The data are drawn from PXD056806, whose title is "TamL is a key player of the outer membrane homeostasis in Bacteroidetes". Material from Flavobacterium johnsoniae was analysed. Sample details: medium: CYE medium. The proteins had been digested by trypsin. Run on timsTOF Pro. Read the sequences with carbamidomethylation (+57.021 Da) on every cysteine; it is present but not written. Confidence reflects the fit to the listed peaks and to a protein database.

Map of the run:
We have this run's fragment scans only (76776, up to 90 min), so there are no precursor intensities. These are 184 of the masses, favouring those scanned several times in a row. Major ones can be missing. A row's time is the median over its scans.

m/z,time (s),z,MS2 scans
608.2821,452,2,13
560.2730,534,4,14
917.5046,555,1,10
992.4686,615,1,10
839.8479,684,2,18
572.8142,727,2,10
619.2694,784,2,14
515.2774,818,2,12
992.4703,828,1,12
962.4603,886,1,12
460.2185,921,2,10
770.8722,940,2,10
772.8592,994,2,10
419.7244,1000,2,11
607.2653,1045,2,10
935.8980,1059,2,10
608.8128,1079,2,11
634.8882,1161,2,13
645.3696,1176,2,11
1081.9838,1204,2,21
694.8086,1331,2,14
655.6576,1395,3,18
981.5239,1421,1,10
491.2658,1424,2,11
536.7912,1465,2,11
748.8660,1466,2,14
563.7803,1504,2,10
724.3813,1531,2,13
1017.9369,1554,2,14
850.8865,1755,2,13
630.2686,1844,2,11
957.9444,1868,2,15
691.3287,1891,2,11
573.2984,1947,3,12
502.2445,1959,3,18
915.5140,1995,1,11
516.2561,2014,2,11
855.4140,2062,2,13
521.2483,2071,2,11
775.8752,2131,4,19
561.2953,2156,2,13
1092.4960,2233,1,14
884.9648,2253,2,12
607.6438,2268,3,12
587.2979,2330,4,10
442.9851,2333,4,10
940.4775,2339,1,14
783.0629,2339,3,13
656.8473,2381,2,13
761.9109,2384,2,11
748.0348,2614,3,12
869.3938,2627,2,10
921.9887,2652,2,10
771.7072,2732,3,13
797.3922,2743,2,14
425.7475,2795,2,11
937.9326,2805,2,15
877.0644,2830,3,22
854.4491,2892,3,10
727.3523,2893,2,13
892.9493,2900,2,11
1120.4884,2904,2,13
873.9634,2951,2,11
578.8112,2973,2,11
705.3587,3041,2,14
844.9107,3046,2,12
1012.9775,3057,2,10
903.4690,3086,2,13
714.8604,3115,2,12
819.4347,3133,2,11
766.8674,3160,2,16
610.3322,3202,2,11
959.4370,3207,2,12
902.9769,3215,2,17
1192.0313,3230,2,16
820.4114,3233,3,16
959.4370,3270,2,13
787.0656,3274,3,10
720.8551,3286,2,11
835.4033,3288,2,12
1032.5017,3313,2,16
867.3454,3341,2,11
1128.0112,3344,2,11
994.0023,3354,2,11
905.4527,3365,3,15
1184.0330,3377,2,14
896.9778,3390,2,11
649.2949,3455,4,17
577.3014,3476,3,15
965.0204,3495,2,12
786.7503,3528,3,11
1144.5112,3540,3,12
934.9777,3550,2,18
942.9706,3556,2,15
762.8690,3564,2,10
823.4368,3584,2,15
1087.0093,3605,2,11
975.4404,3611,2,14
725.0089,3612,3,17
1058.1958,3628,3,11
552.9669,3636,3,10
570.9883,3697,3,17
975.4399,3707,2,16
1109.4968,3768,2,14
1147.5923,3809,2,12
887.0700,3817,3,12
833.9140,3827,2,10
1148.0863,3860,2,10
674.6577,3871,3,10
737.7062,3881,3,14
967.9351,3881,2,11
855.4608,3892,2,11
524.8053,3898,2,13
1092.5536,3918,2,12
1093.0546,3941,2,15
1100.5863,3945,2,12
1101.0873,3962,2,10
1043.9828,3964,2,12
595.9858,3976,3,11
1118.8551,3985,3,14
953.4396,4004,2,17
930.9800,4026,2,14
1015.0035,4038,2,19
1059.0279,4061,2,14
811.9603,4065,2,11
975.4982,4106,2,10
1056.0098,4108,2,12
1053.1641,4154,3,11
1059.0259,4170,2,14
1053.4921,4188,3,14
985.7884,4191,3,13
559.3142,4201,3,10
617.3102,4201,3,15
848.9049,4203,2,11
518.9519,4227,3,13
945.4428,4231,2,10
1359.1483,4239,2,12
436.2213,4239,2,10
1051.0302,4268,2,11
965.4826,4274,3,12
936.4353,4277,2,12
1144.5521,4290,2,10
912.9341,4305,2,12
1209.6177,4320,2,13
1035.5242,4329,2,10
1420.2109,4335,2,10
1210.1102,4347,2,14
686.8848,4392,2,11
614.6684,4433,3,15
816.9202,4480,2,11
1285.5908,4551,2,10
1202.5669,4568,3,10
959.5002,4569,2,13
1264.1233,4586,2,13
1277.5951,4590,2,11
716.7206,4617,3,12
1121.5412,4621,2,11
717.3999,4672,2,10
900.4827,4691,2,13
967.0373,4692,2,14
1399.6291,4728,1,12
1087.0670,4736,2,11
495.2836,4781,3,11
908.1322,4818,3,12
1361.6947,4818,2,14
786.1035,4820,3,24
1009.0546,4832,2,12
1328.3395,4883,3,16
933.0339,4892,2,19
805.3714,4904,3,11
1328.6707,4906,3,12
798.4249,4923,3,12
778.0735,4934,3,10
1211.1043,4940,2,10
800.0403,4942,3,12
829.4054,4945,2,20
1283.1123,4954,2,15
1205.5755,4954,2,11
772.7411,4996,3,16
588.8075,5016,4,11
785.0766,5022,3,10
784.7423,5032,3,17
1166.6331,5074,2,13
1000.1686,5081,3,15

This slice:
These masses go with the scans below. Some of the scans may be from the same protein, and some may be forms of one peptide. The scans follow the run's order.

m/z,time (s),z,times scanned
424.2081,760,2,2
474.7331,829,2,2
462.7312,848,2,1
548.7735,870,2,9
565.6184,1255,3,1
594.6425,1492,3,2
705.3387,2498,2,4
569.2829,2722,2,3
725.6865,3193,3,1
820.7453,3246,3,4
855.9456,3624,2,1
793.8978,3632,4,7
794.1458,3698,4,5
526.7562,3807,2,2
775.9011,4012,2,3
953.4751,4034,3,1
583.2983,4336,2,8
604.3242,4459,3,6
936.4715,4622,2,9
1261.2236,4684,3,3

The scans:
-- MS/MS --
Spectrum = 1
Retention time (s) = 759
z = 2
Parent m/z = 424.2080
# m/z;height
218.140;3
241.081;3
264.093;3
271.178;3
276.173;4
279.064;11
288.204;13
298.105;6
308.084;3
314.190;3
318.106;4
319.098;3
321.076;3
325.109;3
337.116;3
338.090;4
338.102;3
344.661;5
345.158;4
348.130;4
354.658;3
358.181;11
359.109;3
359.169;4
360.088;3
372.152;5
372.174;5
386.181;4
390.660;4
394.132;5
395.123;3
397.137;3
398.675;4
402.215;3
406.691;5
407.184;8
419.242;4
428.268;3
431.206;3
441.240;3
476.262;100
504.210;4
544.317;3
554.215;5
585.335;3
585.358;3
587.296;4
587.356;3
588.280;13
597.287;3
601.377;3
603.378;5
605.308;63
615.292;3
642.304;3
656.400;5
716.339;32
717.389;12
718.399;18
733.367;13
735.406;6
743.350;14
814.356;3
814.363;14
Proposed peptides:
  NQEGMLR: 99%
Source protein: SusC-like TonB-dependent receptor (Fjoh_4814, A5FAF5)
Ions assigned: y2-NH3+ 271.18, y2+ 288.20, y6-H2O++ 358.18, b3+ 372.15, y3-NH3+ 402.22, y3+ 419.24, y4+ 476.26, y5-H2O+ 587.30, y5-NH3+ 588.28, y5+ 605.31, y6-NH3+ 716.34, y6+ 733.37

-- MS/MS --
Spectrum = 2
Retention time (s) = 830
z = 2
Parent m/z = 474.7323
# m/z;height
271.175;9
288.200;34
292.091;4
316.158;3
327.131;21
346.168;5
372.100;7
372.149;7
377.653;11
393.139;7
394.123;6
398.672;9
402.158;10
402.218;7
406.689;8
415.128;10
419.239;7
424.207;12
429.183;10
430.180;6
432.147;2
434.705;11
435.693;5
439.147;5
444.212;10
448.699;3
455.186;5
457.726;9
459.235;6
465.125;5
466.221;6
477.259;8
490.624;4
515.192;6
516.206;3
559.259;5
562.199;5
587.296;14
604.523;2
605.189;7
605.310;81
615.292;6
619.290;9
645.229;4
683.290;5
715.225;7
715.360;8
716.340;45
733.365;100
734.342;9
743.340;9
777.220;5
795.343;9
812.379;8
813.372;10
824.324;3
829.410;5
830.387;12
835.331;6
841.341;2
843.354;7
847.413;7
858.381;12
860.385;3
Relative to scan 1, this peptide measures about 101.05 Da heavier. The peaks in common include that scan's y2+, y3+, y5+ and y6+.
Proposed peptides:
  TNQEGMLR: 99%
Source protein: SusC-like TonB-dependent receptor (Fjoh_4814, A5FAF5)
Ions assigned: y2-NH3+ 271.18, y2+ 288.20, a3+ 316.16, b3-NH3+ 327.13, internal-NQE 372.15, y3-NH3+ 402.22, y3+ 419.24, y7++ 424.21, b4-H2O+ 455.19, y4-NH3+ 459.24, prec-NH3++ 466.22, y5-H2O+ 587.30, y5+ 605.31, y6-H2O+ 715.36, y6-NH3+ 716.34, y6+ 733.37, y7-H2O+ 829.41, y7-NH3+ 830.39, y7+ 847.41

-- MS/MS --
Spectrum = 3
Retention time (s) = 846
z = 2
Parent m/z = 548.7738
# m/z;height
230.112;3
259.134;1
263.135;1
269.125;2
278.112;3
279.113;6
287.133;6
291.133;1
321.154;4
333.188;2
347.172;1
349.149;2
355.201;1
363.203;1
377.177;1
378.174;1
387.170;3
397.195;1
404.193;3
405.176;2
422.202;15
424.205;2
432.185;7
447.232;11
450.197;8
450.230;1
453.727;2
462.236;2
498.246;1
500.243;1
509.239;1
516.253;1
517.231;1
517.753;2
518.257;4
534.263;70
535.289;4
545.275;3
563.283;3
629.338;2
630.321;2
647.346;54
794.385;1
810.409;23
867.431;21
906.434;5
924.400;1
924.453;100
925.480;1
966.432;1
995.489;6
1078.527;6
Proposed peptides:
  TAGGYISNASR: 99%
Source protein: SusC-like TonB-dependent receptor (Fjoh_4814, A5FAF5)
Ions assigned: b3+ 230.11, b4-H2O+ 269.13, internal-GGY 278.11, b4+ 287.13, y3+ 333.19, internal-AGGY 349.15, y7-NH3++ 397.20, a5+ 422.20, b5-H2O+ 432.19, y4+ 447.23, b5+ 450.20, y9-H2O++ 453.73, y10++ 498.25, y5-H2O+ 516.25, y5-NH3+ 517.23, y5+ 534.26, a6+ 535.29, b6-H2O+ 545.28, b6+ 563.28, y6-H2O+ 629.34, y6-NH3+ 630.32, y6+ 647.35, y7+ 810.41, y8+ 867.43, y9-H2O+ 906.43, y9+ 924.45, y10+ 995.49

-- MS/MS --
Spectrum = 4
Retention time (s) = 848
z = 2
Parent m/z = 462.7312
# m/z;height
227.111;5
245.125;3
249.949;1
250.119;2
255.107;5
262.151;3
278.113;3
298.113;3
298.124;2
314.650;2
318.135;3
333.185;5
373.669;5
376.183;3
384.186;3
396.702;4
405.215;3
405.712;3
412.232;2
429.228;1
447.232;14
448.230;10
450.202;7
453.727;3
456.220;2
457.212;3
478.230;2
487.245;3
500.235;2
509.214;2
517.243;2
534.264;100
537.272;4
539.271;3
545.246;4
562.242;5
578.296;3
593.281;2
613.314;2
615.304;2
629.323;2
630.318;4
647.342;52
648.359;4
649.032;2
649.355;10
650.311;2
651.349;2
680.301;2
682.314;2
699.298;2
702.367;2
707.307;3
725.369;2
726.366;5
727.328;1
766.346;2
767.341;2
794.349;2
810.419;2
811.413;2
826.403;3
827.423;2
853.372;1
Relative to scan 3, this peptide measures about 172.09 Da lighter. Shared peaks include that scan's y3+, y4+, y5+, y6+ and y7+. Moved by the same mass: scan 3's b5+ to 278.11 (b3+ here).
Proposed peptides:
  GGYISNASR: 99%
Source protein: SusC-like TonB-dependent receptor (Fjoh_4814, A5FAF5)
Ions assigned: y2-NH3+ 245.13, a3+ 250.12, y2+ 262.15, b3+ 278.11, y3+ 333.19, y7-H2O++ 396.70, y7++ 405.71, y4-H2O+ 429.23, y4+ 447.23, prec-H2O++ 453.73, b5+ 478.23, y5-NH3+ 517.24, y5+ 534.26, y6-NH3+ 630.32, y6+ 647.34, y7+ 810.42

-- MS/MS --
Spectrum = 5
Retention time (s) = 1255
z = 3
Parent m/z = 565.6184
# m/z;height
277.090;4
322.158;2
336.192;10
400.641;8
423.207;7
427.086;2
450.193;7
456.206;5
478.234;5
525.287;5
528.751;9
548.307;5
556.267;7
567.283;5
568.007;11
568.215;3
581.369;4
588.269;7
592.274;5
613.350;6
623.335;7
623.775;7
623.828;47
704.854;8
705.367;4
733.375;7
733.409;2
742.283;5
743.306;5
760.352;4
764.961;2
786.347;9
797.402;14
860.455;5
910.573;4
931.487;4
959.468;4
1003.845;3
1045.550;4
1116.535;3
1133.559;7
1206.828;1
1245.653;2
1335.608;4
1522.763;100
Against scan 3, the neutral mass is about 598.30 Da heavier. Shared peaks include scan 3's b5+. Shifted by that mass, divided by the ion's charge: that scan's y3+ to 931.49 (y8+ here), y4+ to 1045.55 (y9+ here), y6+ to 1245.65 (y11+ here), y9+ to 1522.76 (y14+ here), y10++ to 797.40 (y15++ here).
Proposed peptides:
  TAGGYISNASRNENIK: 99%
Source protein: SusC-like TonB-dependent receptor (Fjoh_4814, A5FAF5)
Ions assigned: b5+ 450.19, b12-NH3++ 588.27, y11++ 623.34, y12++ 704.85, y13++ 733.38, y15++ 797.40, y7+ 860.46, y8+ 931.49, y9+ 1045.55, y11+ 1245.65, y14+ 1522.76

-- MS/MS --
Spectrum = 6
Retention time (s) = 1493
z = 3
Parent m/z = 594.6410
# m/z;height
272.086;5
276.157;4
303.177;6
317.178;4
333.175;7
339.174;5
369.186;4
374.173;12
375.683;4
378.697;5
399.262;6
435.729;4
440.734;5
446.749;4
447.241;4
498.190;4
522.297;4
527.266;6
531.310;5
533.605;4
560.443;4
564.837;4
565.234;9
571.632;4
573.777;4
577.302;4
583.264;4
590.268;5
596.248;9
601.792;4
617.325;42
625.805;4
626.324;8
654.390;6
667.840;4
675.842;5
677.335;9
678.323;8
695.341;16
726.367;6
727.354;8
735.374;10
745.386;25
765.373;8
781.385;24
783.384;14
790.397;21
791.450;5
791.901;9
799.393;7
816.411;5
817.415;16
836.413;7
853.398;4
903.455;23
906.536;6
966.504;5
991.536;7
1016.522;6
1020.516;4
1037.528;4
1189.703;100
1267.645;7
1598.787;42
Proposed peptides:
  ALQTTHNLSAQGNLGEK: 99%
Source protein: SusC-like TonB-dependent receptor (Fjoh_4814, A5FAF5)
Ions assigned: y2+ 276.16, y3+ 333.18, y6+ 617.33, y12-NH3++ 625.81, y13-H2O++ 675.84, y14-H2O++ 726.37, y14++ 735.37, y7+ 745.39, y15-H2O++ 790.40, y15++ 799.39, y8+ 816.41, y9+ 903.46, b9+ 966.50, y10+ 1016.52, b10-NH3+ 1020.52, b10+ 1037.53, y12+ 1267.65

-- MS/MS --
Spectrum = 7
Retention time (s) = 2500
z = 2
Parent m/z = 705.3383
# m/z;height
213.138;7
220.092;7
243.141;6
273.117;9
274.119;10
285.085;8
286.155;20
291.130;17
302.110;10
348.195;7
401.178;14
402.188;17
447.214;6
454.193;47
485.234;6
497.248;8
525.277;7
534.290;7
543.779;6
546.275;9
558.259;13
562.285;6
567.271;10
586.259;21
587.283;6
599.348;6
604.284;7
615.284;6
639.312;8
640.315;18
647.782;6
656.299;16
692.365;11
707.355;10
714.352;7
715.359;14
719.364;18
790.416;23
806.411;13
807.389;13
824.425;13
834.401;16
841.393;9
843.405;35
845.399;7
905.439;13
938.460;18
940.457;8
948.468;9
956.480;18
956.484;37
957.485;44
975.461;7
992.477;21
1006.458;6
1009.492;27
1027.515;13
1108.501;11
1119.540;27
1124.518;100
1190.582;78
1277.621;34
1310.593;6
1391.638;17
Proposed peptides:
  VWDANKELYASN: 99%
Source protein: SusC-like TonB-dependent receptor (Fjoh_4814, A5FAF5)
Ions assigned: y2+ 220.09, y3-H2O+ 273.12, b2+ 286.16, y3+ 291.13, b3+ 401.18, y4+ 454.19, internal-KELY 534.29, y5+ 567.27, b5+ 586.26, b10-NH3++ 587.28, b11++ 639.31, b6+ 714.35, y7-H2O+ 806.41, y7-NH3+ 807.39, y7+ 824.43, b7+ 843.41, y8+ 938.46, b8+ 956.48, b8+ iso1 957.49, y9-NH3+ 992.48, y9+ 1009.49, b9+ 1119.54, y10+ 1124.52, b10+ 1190.58, b11+ 1277.62, y11+ 1310.59

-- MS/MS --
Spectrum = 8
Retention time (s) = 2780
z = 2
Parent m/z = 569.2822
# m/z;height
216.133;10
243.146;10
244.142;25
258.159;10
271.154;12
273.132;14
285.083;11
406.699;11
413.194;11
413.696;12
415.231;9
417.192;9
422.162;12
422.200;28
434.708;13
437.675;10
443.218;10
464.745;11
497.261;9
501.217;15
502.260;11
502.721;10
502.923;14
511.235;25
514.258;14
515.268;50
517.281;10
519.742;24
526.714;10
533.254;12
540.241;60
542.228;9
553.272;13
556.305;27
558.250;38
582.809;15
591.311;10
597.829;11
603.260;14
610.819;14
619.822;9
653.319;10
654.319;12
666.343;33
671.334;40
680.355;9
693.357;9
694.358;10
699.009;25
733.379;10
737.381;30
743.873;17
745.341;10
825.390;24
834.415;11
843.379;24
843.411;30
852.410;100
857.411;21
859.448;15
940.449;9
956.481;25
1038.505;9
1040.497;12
Against scan 7, this peptide measures about 272.11 Da lighter. Shared peaks include that scan's b7+ and b8+. Shifted by that mass: that scan's y8+ to 666.34 (y5+ here), y9+ to 737.38 (y6+ here), y10+ to 852.41 (y7+ here).
Proposed peptides:
  VWDANKELY: 99%
Source protein: SusC-like TonB-dependent receptor (Fjoh_4814, A5FAF5)
Ions assigned: a2+ 258.16, b7-H2O++ 413.19, b7-NH3++ 413.70, b7++ 422.20, y8-NH3++ 511.24, y8++ 519.74, y5+ 666.34, y6+ 737.38, b7-H2O+ 825.39, y7-H2O+ 834.42, b7+ 843.41, y7+ 852.41, b8+ 956.48, y8+ 1038.51

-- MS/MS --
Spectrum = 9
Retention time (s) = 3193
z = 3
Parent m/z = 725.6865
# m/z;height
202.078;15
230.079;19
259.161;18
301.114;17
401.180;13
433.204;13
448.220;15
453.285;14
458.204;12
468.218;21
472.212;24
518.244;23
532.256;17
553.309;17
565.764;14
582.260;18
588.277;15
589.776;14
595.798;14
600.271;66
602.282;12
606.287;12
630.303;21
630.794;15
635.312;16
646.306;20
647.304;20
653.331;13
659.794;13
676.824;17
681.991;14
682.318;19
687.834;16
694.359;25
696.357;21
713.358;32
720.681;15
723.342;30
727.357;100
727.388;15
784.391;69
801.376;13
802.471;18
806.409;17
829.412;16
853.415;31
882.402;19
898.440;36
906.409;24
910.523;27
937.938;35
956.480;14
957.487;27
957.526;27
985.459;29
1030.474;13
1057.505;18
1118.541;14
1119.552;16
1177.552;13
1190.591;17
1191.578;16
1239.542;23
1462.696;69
Relative to scan 7, this peptide measures about 765.38 Da heavier. The peaks in common include scan 7's b3+, b8+, b9+ and b10+. Moved by the same mass: that scan's y2+ to 985.46 (y9+ here).
Proposed peptides:
  VWDANKELYASNALQTTHN: 99%
Source protein: SusC-like TonB-dependent receptor (Fjoh_4814, A5FAF5)
Ions assigned: internal-DAN 301.11, b3+ 401.18, internal-QTTH 468.22, b4+ 472.21, y5-H2O+ 582.26, b10++ 595.80, y5+ 600.27, b11-H2O++ 630.30, b11-NH3++ 630.79, b6-H2O+ 696.36, y6+ 713.36, b13-NH3++ 723.34, y7+ 784.39, y8+ 898.44, b8+ 956.48, y9+ 985.46, b9+ 1119.55, b10+ 1190.59, b13+ 1462.70

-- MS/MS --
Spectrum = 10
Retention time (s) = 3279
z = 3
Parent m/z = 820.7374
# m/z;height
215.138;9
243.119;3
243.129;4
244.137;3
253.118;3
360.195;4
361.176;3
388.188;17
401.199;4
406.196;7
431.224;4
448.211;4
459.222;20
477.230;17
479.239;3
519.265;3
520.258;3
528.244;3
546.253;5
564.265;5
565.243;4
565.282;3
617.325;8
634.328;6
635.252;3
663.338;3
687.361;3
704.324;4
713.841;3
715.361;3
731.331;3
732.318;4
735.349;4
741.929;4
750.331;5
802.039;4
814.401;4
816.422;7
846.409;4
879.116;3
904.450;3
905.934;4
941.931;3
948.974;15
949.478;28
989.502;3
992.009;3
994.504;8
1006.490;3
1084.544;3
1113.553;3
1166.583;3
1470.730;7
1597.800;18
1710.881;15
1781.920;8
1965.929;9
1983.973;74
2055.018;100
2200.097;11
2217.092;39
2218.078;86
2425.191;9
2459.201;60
Proposed peptides:
  ELYASN[Deamidated]ALQTTHNLSAQGNLGEK: 90%
Source protein: SusC-like TonB-dependent receptor (Fjoh_4814, A5FAF5)
Ions assigned: a2+ 215.14, b3-H2O+ 388.19, b3+ 406.20, b4-H2O+ 459.22, b4+ 477.23, b5-H2O+ 546.25, b5+ 564.27, y6+ 617.33, y12++ 634.33, b13-H2O++ 713.84, b7-H2O+ 732.32, b7+ 750.33, y8+ 816.42, y18++ 948.97, y18++ iso1 949.48, y11-NH3+ 1113.55, y15+ 1597.80, y16+ 1710.88, y17+ 1781.92, y19+ 1983.97, y20+ 2055.02, y21+ 2218.08

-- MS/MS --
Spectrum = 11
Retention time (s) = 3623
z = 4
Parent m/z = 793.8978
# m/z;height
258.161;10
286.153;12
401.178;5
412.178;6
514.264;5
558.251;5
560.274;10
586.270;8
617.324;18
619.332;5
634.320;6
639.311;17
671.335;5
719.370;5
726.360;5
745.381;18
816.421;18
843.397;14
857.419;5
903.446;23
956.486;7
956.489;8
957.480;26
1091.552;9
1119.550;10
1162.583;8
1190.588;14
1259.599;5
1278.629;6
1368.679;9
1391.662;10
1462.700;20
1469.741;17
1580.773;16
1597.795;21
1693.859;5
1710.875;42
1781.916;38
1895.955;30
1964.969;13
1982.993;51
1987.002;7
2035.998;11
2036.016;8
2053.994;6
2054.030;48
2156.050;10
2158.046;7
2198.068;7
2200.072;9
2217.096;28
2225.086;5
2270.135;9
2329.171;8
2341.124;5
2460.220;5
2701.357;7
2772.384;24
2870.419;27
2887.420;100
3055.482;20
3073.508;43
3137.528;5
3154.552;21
Against scan 9, this peptide measures about 997.52 Da heavier. Recurring here: that scan's b3+, b8+, b9+, b10+ and b13+. Shifted by that mass: that scan's y5+ to 1597.80 (y15+ here), y6+ to 1710.88 (y16+ here), y7+ to 1781.92 (y17+ here), y8+ to 1895.96 (y18+ here), y9+ to 1982.99 (y19+ here).
Proposed peptides:
  VWDANKELYASNALQTTHNLSAQGNLGEK: 99%
Source protein: SusC-like TonB-dependent receptor (Fjoh_4814, A5FAF5)
Ions assigned: a2+ 258.16, b2+ 286.15, b3+ 401.18, b9++ 560.27, b5+ 586.27, y6+ 617.32, y12++ 634.32, b11++ 639.31, y14-H2O++ 726.36, y7+ 745.38, y8+ 816.42, b7+ 843.40, y9+ 903.45, b8+ 956.49, a9+ 1091.55, b9+ 1119.55, a10+ 1162.58, b10+ 1190.59, b11-H2O+ 1259.60, b23++ 1278.63, y13+ 1368.68, b12+ 1391.66, b13+ 1462.70, y14+ 1469.74, y15-NH3+ 1580.77, y15+ 1597.80, y16-NH3+ 1693.86, y16+ 1710.88, y17+ 1781.92, y18+ 1895.96, y19-H2O+ 1964.97, y19+ 1982.99, y20-H2O+ 2036.02, y20+ 2054.03, y21-NH3+ 2200.07, y21+ 2217.10, b20+ 2270.14, y25+ 2701.36, y26+ 2772.38, y27-NH3+ 2870.42, y27+ 2887.42, y28-H2O+ 3055.48, y28+ 3073.51

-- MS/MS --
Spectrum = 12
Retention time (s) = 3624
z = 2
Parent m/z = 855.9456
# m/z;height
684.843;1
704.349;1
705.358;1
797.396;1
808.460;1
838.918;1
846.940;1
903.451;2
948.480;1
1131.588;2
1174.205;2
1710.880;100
Proposed peptides:
  LQTTHNLSAQGNLGEK: 60%
  none of these: 40%
Source protein: SusC-like TonB-dependent receptor (Fjoh_4814, A5FAF5), if the peptide is right
Ions assigned: y13++ 684.84, prec-H2O++ 846.94, y9+ 903.45, b9-H2O+ 948.48, prec+ 1710.88

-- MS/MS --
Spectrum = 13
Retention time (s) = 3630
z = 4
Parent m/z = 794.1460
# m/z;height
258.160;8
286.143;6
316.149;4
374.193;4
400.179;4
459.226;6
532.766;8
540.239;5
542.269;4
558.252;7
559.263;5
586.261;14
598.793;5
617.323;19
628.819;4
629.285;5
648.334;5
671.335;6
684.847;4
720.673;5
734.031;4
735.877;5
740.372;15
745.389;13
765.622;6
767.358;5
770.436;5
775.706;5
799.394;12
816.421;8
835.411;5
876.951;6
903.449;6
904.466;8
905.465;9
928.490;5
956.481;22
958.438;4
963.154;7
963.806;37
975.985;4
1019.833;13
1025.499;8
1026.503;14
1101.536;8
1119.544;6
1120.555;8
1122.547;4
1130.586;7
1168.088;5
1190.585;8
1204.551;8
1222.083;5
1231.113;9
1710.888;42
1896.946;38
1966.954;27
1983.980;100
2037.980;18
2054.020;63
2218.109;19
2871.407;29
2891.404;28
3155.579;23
Proposed peptides:
  VWDANKELYASNALQTTHNLSAQGNLGEK at M+1: 50%
  VWDANKELYASN[Deamidated]ALQTTHNLSAQGNLGEK: 30%
  VWDANKELYASNALQ[Deamidated]TTHNLSAQGNLGEK: 10%
  none of these: 10%
Source protein: SusC-like TonB-dependent receptor (Fjoh_4814, A5FAF5)
Ions assigned for the leading candidate: a2+ 258.16, y3-NH3+ 316.15, b5+ 586.26, y6+ 617.32, y13++ 684.85, y7+ 745.39, y15++ 799.39, y8+ 816.42, y9+ 903.45, a8+ 928.49, b8+ 956.48, y27+++ 963.15, b9-H2O+ 1101.54, b9+ 1119.54, b9+ iso1 1120.56, y11+ 1130.59, b10+ 1190.59, y16+ 1710.89, y20+ 2054.02

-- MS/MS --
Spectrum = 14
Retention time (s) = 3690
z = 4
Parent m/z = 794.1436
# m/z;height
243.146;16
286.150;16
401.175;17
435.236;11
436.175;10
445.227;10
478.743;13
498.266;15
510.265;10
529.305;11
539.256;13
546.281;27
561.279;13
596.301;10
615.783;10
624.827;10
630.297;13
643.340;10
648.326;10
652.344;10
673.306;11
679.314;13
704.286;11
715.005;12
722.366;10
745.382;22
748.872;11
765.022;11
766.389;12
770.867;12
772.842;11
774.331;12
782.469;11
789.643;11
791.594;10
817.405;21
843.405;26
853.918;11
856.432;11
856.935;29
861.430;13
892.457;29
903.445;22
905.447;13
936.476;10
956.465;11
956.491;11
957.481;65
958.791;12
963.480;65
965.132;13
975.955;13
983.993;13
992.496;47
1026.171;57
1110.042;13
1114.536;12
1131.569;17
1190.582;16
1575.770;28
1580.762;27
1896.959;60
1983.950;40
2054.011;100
Relative to scan 11, the neutral mass is about 0.98 Da heavier. Shared peaks include scan 11's b2+, b3+, b7+, b8+, b10+, y7+ and y9+. Moved by the same mass: scan 11's y18+ to 1896.96, y19+ to 1983.95.
Proposed peptides:
  VWDANKELYASNALQTTHN[Deamidated]LSAQGNLGEK: 75%
  VWDANKELYASNALQTTHNLSAQGN[Deamidated]LGEK: 5%
  none of these: 20%
Localization is not certain.
Source protein: SusC-like TonB-dependent receptor (Fjoh_4814, A5FAF5), if the peptide is right
Ions assigned for the leading candidate: b2+ 286.15, b3+ 401.18, b8++ 478.74, b11-H2O++ 630.30, y7+ 745.38, prec-H2O++++ 789.64, b7+ 843.41, y16++ 856.43, y9+ 903.45, b8+ 956.49, y27+++ 963.48, y19-NH3++ 983.99, y19++ 992.50, y11-NH3+ 1114.54, y11+ 1131.57, b10+ 1190.58, b14+ 1575.77, y15-H2O+ 1580.76, y18+ 1896.96, y19+ 1983.95

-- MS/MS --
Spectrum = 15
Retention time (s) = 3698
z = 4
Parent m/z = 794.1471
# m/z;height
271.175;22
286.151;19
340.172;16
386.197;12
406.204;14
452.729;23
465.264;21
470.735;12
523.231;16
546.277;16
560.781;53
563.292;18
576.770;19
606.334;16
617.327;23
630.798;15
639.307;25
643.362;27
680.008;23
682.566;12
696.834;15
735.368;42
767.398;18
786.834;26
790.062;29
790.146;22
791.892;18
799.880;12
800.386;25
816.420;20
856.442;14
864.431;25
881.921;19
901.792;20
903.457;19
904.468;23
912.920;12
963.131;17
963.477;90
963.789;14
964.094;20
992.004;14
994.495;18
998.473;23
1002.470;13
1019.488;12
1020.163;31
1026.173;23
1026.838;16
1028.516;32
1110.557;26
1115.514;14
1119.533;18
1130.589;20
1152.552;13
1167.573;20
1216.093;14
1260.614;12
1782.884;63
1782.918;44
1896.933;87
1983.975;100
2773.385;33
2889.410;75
Proposed peptides:
  VWDANKELYASNALQTTHNLSAQGNLGEK at M+1: 80%
  VWDANKELYASNALQ[Deamidated]TTHNLSAQGNLGEK: 10%
  none of these: 10%
The extra dalton could be deamidation or an isotope peak.
Source protein: SusC-like TonB-dependent receptor (Fjoh_4814, A5FAF5)
Ions assigned for the leading candidate: b2+ 286.15, y6+ 617.33, b11-NH3++ 630.80, b11++ 639.31, y14++ 735.37, y8+ 816.42, y9+ 903.46, y9+ iso1 904.47, y27+++ 963.13, y19++ 992.00, b9+ 1119.53, y11+ 1130.59, b11-NH3+ 1260.61

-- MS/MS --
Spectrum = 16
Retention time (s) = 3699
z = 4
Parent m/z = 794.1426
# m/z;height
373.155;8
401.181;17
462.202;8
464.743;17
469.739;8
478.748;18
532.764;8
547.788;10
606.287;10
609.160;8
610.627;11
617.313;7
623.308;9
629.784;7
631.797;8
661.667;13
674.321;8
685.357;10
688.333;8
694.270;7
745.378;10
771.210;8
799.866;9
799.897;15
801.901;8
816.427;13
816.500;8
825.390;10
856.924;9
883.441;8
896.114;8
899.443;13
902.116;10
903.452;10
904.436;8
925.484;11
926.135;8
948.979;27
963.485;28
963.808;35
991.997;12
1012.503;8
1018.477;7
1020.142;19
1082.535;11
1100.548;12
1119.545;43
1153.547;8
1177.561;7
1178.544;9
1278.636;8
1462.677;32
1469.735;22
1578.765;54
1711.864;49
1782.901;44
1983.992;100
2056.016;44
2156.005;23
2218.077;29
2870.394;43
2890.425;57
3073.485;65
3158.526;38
Against scan 11, the neutral mass is about 0.98 Da heavier. The peaks in common include scan 11's b3+, b9+, b13+, y7+, y8+, y9+ and y14+. Moved by the same mass: that scan's y16+ to 1711.86, y17+ to 1782.90, y19+ to 1983.99, y21+ to 2218.08.
Proposed peptides:
  VWDANKELYASNALQ[Deamidated]TTHNLSAQGNLGEK: 80%
  none of these: 20%
Source protein: SusC-like TonB-dependent receptor (Fjoh_4814, A5FAF5), if the peptide is right
Ions assigned: b3+ 401.18, b8-H2O++ 469.74, b8++ 478.75, y7+ 745.38, y15++ 799.90, y8+ 816.43, b7-H2O+ 825.39, y17-NH3++ 883.44, y9+ 903.45, y18++ 948.98, y27+++ 963.49, y21-H2O++ 1100.55, b9+ 1119.55, b13+ 1462.68, y14+ 1469.74, y16+ 1711.86, y17+ 1782.90, y19+ 1983.99, y21+ 2218.08, y27-H2O+ 2870.39

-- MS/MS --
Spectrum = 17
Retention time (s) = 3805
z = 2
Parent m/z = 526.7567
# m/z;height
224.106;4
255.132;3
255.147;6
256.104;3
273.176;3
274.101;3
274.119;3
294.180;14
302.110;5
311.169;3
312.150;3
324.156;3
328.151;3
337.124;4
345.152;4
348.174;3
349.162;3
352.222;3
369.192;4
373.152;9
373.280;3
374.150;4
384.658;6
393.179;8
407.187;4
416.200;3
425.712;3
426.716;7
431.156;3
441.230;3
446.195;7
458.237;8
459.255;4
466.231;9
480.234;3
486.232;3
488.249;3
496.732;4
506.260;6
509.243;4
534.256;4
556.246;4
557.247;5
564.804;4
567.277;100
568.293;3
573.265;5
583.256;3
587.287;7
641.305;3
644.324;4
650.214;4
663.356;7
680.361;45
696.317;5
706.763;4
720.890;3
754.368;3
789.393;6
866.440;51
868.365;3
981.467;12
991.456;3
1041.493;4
Proposed peptides:
  ADWLTGDFK: 99%
Source protein: SusC-like TonB-dependent receptor (Fjoh_4814, A5FAF5)
Ions assigned: internal-TGD 274.10, y2+ 294.18, a3+ 345.15, b3+ 373.15, a4+ 458.24, y4+ 466.23, b4+ 486.23, y5+ 567.28, b5+ 587.29, y6+ 680.36, y7+ 866.44, y8+ 981.47

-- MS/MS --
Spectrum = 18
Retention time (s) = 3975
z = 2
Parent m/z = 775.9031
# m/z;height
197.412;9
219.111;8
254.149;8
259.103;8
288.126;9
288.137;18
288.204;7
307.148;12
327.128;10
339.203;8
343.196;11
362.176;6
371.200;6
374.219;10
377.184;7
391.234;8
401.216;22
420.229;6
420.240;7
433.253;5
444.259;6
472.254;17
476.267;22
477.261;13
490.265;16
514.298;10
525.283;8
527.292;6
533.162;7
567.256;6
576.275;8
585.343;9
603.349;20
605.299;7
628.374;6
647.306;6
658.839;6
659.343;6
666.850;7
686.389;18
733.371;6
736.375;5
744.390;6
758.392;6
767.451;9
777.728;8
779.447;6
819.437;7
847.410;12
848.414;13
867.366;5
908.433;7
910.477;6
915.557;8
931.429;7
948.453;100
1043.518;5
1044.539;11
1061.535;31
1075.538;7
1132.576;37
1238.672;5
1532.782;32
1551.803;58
Relative to scan 2, the neutral mass is about 602.34 Da heavier. Shared peaks include that scan's y2+, y5+, y6+ and y7+.
Proposed peptides:
  FASIALTNQEGMLR: 99%
Source protein: SusC-like TonB-dependent receptor (Fjoh_4814, A5FAF5)
Ions assigned: b2+ 219.11, b3-H2O+ 288.14, y2+ 288.20, internal-ASIA 343.20, b4-H2O+ 401.22, b5-H2O+ 472.25, y4+ 476.27, b5+ 490.27, b6-H2O+ 585.34, b6+ 603.35, y5+ 605.30, y12++ 666.85, b7-H2O+ 686.39, y6+ 733.37, y7+ 847.41, y8-NH3+ 931.43, y8+ 948.45, y9-H2O+ 1043.52, y9+ 1061.54, b10+ 1075.54, b11+ 1132.58

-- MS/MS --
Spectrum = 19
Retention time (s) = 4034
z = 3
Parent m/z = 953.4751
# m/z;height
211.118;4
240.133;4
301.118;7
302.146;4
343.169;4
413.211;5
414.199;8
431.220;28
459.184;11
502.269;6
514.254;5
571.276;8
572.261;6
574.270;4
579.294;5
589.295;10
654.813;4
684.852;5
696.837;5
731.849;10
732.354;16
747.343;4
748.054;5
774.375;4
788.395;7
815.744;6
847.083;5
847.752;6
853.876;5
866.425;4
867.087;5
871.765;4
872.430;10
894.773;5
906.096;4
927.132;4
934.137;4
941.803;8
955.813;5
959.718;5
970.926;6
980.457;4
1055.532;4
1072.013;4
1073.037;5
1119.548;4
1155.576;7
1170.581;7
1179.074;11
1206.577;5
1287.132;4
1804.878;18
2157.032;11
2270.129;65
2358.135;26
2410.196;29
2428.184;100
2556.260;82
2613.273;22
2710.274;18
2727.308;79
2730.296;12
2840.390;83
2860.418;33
Relative to scan 11, this peptide measures about 314.16 Da lighter. The peaks in common include that scan's b9+ and b20+. Shifted by that mass: that scan's y7+ to 431.22 (y4+ here), y8+ to 502.27 (y5+ here), y9+ to 589.30 (y6+ here), y14+ to 1155.58 (y11+ here).
Proposed peptides:
  VWDANKELYASNALQTTHNLSAQGNL: 98%
Source protein: SusC-like TonB-dependent receptor (Fjoh_4814, A5FAF5)
Ions assigned: y4-H2O+ 413.21, y4-NH3+ 414.20, y4+ 431.22, y5+ 502.27, y6-H2O+ 571.28, y6-NH3+ 572.26, y6+ 589.30, b13++ 731.85, b13++ iso1 732.35, b14++ 788.40, y20++ 1073.04, b9+ 1119.55, y11+ 1155.58, b21-NH3++ 1170.58, b21++ 1179.07, y24++ 1287.13, b16+ 1804.88, b19+ 2157.03, b20+ 2270.13, b22-H2O+ 2410.20, b22+ 2428.18, b23+ 2556.26, b24+ 2613.27, b25-NH3+ 2710.27, b25+ 2727.31

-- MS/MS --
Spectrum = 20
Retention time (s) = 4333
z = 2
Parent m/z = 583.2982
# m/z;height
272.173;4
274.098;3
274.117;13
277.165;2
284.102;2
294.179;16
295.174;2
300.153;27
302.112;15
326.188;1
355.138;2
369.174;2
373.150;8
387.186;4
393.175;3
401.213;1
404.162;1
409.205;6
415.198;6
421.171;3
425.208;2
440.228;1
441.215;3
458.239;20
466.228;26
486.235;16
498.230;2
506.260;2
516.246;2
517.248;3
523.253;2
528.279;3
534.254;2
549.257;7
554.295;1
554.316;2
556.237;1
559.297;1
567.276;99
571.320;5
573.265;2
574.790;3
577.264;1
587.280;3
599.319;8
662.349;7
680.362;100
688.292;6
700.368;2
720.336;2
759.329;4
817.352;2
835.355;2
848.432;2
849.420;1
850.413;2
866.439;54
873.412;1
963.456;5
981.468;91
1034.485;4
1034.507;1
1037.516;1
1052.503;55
Compared with scan 17, this peptide measures about 113.08 Da heavier. Shared peaks include scan 17's y2+, y4+, y5+, y6+, y7+ and y8+. Moved by the same mass: scan 17's b3+ to 486.24 (b4+ here), b4+ to 599.32 (b5+ here), b5+ to 700.37 (b6+ here).
Proposed peptides:
  LADWLTGDFK: 99%
Source protein: SusC-like TonB-dependent receptor (Fjoh_4814, A5FAF5)
Ions assigned: internal-DW-CO 274.12, y2+ 294.18, b3+ 300.15, internal-DW 302.11, internal-ADW 373.15, internal-LTGD 387.19, y3+ 409.21, internal-DWL 415.20, internal-TGDF 421.17, y7-NH3++ 425.21, a4+ 458.24, y4+ 466.23, b4+ 486.24, internal-DWLT 516.25, y5-H2O+ 549.26, y5+ 567.28, a5+ 571.32, prec-NH3++ 574.79, b5+ 599.32, y6-H2O+ 662.35, y6+ 680.36, b6+ 700.37, y7-H2O+ 848.43, y7-NH3+ 849.42, y7+ 866.44, y8-H2O+ 963.46, y8+ 981.47, y9-H2O+ 1034.49, y9+ 1052.50

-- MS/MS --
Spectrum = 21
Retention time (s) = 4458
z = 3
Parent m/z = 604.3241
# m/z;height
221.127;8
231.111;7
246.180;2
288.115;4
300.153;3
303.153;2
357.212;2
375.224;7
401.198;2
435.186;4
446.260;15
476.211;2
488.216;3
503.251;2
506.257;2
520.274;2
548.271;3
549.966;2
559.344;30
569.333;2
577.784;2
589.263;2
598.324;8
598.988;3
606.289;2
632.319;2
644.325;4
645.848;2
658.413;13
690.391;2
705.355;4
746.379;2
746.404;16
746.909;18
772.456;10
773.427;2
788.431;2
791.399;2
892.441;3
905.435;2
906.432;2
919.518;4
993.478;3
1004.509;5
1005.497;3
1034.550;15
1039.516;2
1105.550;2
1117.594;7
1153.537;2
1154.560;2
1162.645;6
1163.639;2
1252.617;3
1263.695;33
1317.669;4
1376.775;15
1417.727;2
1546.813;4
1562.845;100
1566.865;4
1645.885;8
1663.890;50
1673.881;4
Proposed peptides:
  FTADITKDFNVIAEVK: 99%
Source protein: SusC-like TonB-dependent receptor (Fjoh_4814, A5FAF5)
Ions assigned: a2+ 221.13, b2-H2O+ 231.11, y2+ 246.18, internal-ADI 300.15, y3-H2O+ 357.21, y3+ 375.22, b4+ 435.19, y4+ 446.26, internal-DFNV 476.21, a5+ 520.27, b5+ 548.27, y5+ 559.34, prec-H2O+++ 598.32, y6+ 658.41, y13++ 746.40, y13++ iso1 746.91, y7+ 772.46, b8+ 892.44, y8+ 919.52, y9+ 1034.55, b9+ 1039.52, y10+ 1162.65, y10+ iso1 1163.64, b11+ 1252.62, y11+ 1263.70, y12+ 1376.78, y14+ 1562.85, y15-H2O+ 1645.89, y15+ 1663.89

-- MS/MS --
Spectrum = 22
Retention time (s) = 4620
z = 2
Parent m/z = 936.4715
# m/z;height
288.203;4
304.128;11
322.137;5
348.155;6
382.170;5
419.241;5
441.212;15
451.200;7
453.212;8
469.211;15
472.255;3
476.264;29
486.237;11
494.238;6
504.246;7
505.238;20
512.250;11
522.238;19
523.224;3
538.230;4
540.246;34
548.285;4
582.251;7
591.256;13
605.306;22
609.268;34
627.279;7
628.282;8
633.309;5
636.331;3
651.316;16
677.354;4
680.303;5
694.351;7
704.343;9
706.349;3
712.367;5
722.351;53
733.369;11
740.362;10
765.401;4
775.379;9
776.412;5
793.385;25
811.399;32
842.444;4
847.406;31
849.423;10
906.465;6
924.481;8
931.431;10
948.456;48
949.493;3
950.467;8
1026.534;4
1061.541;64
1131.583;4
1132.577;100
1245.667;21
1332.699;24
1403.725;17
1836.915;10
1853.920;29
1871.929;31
Compared with scan 18, this peptide measures about 321.14 Da heavier. Shared peaks include scan 18's y2+, y4+, y5+, y6+, y7+, y8+ and y9+. Moved by the same mass: that scan's b2+ to 540.25 (b5+ here), b5+ to 811.40 (b8+ here), b6+ to 924.48 (b9+ here).
Proposed peptides:
  SSFFASIALTNQEGMLR: 99%
Source protein: SusC-like TonB-dependent receptor (Fjoh_4814, A5FAF5)
Ions assigned: y2+ 288.20, b3-H2O+ 304.13, b3+ 322.14, y3+ 419.24, a4+ 441.21, b4-H2O+ 451.20, internal-SFFA 453.21, b4+ 469.21, y4+ 476.26, a5+ 512.25, b5-H2O+ 522.24, b5+ 540.25, y5+ 605.31, b6-H2O+ 609.27, b6+ 627.28, a7+ 712.37, b7-H2O+ 722.35, y6+ 733.37, b7+ 740.36, b8-H2O+ 793.39, b8+ 811.40, y7+ 847.41, y15++ 849.42, b9-H2O+ 906.47, b9+ 924.48, y8-NH3+ 931.43, y8+ 948.46, y9+ 1061.54, y10+ 1132.58, y11+ 1245.67, y12+ 1332.70, y13+ 1403.73, prec+ 1871.93

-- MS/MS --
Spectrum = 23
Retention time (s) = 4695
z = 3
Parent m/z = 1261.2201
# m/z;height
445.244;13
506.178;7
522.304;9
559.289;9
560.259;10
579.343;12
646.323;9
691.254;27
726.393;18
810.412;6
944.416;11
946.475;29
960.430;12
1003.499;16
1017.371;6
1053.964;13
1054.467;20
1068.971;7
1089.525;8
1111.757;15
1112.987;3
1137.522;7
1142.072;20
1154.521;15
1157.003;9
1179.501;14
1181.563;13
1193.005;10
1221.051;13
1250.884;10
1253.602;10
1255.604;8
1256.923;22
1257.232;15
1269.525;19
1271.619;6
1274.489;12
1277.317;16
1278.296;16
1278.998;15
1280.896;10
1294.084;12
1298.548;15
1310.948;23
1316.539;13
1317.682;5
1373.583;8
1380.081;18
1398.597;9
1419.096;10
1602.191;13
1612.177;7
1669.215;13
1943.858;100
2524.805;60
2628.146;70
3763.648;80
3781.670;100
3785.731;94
Proposed peptides:
  VMTINSTYDQ[Deamidated]PFNYYGGSGTDDTSYGGYFGYALR: 60%
  VMTINSTYDQPFNYYGGSGTDDTSYGGYFGYALR at M+1: 20%
  VMTINSTYDQPFN[Deamidated]YYGGSGTDDTSYGGYFGYALR: 5%
  none of these: 15%
Source protein: SusC-like TonB-dependent receptor (Fjoh_4814, A5FAF5)
Ions assigned for the leading candidate: b4+ 445.24, y4+ 522.30, b5+ 559.29, b6+ 646.32, y6+ 726.39, y8+ 946.48, y9+ 1003.50, y20++ 1053.96, y20++ iso1 1054.47, b10+ 1154.52, y11+ 1253.60, y29++ 1612.18, y30++ 1669.22, y19+ 1943.86, y24+ 2628.15

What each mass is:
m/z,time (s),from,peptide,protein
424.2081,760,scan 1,NQEGMLR,SusC-like TonB-dependent receptor (A5FAF5)
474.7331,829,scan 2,TNQEGMLR,SusC-like TonB-dependent receptor (A5FAF5)
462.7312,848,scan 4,GGYISNASR,SusC-like TonB-dependent receptor (A5FAF5)
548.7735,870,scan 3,TAGGYISNASR,SusC-like TonB-dependent receptor (A5FAF5)
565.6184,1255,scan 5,TAGGYISNASRNENIK,SusC-like TonB-dependent receptor (A5FAF5)
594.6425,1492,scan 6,ALQTTHNLSAQGNLGEK,SusC-like TonB-dependent receptor (A5FAF5)
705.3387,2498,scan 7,VWDANKELYASN,SusC-like TonB-dependent receptor (A5FAF5)
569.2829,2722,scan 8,VWDANKELY,SusC-like TonB-dependent receptor (A5FAF5)
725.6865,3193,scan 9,VWDANKELYASNALQTTHN,SusC-like TonB-dependent receptor (A5FAF5)
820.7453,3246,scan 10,ELYASN[Deamidated]ALQTTHNLSAQGNLGEK,SusC-like TonB-dependent receptor (A5FAF5)
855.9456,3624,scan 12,LQTTHNLSAQGNLGEK (uncertain),"SusC-like TonB-dependent receptor (A5FAF5), if the peptide is right"
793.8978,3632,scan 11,VWDANKELYASNALQTTHNLSAQGNLGEK,SusC-like TonB-dependent receptor (A5FAF5)
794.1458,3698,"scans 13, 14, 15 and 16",VWDANKELYASNALQ[Deamidated]TTHNLSAQGNLGEK (uncertain),"SusC-like TonB-dependent receptor (A5FAF5), if the peptide is right"
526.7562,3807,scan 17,ADWLTGDFK,SusC-like TonB-dependent receptor (A5FAF5)
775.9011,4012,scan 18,FASIALTNQEGMLR,SusC-like TonB-dependent receptor (A5FAF5)
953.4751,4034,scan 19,VWDANKELYASNALQTTHNLSAQGNL,SusC-like TonB-dependent receptor (A5FAF5)
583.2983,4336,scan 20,LADWLTGDFK,SusC-like TonB-dependent receptor (A5FAF5)
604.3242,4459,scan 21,FTADITKDFNVIAEVK,SusC-like TonB-dependent receptor (A5FAF5)
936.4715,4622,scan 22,SSFFASIALTNQEGMLR,SusC-like TonB-dependent receptor (A5FAF5)
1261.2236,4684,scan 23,VMTINSTYDQ[Deamidated]PFNYYGGSGTDDTSYGGYFGYALR (modification uncertain),SusC-like TonB-dependent receptor (A5FAF5)

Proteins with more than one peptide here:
- Scans 1, 2, 3, 4, 5, 6, 7, 8, 9, 10, 11, 13, 15, 17, 18, 19, 20, 21, 22 and 23: 18 peptides of SusC-like TonB-dependent receptor (Fjoh_4814, A5FAF5). These scans cover residues 323-368, 387-430, 448-463 and 472-487 of its 1095 residues. Scans 12, 14 and 16 may belong here too.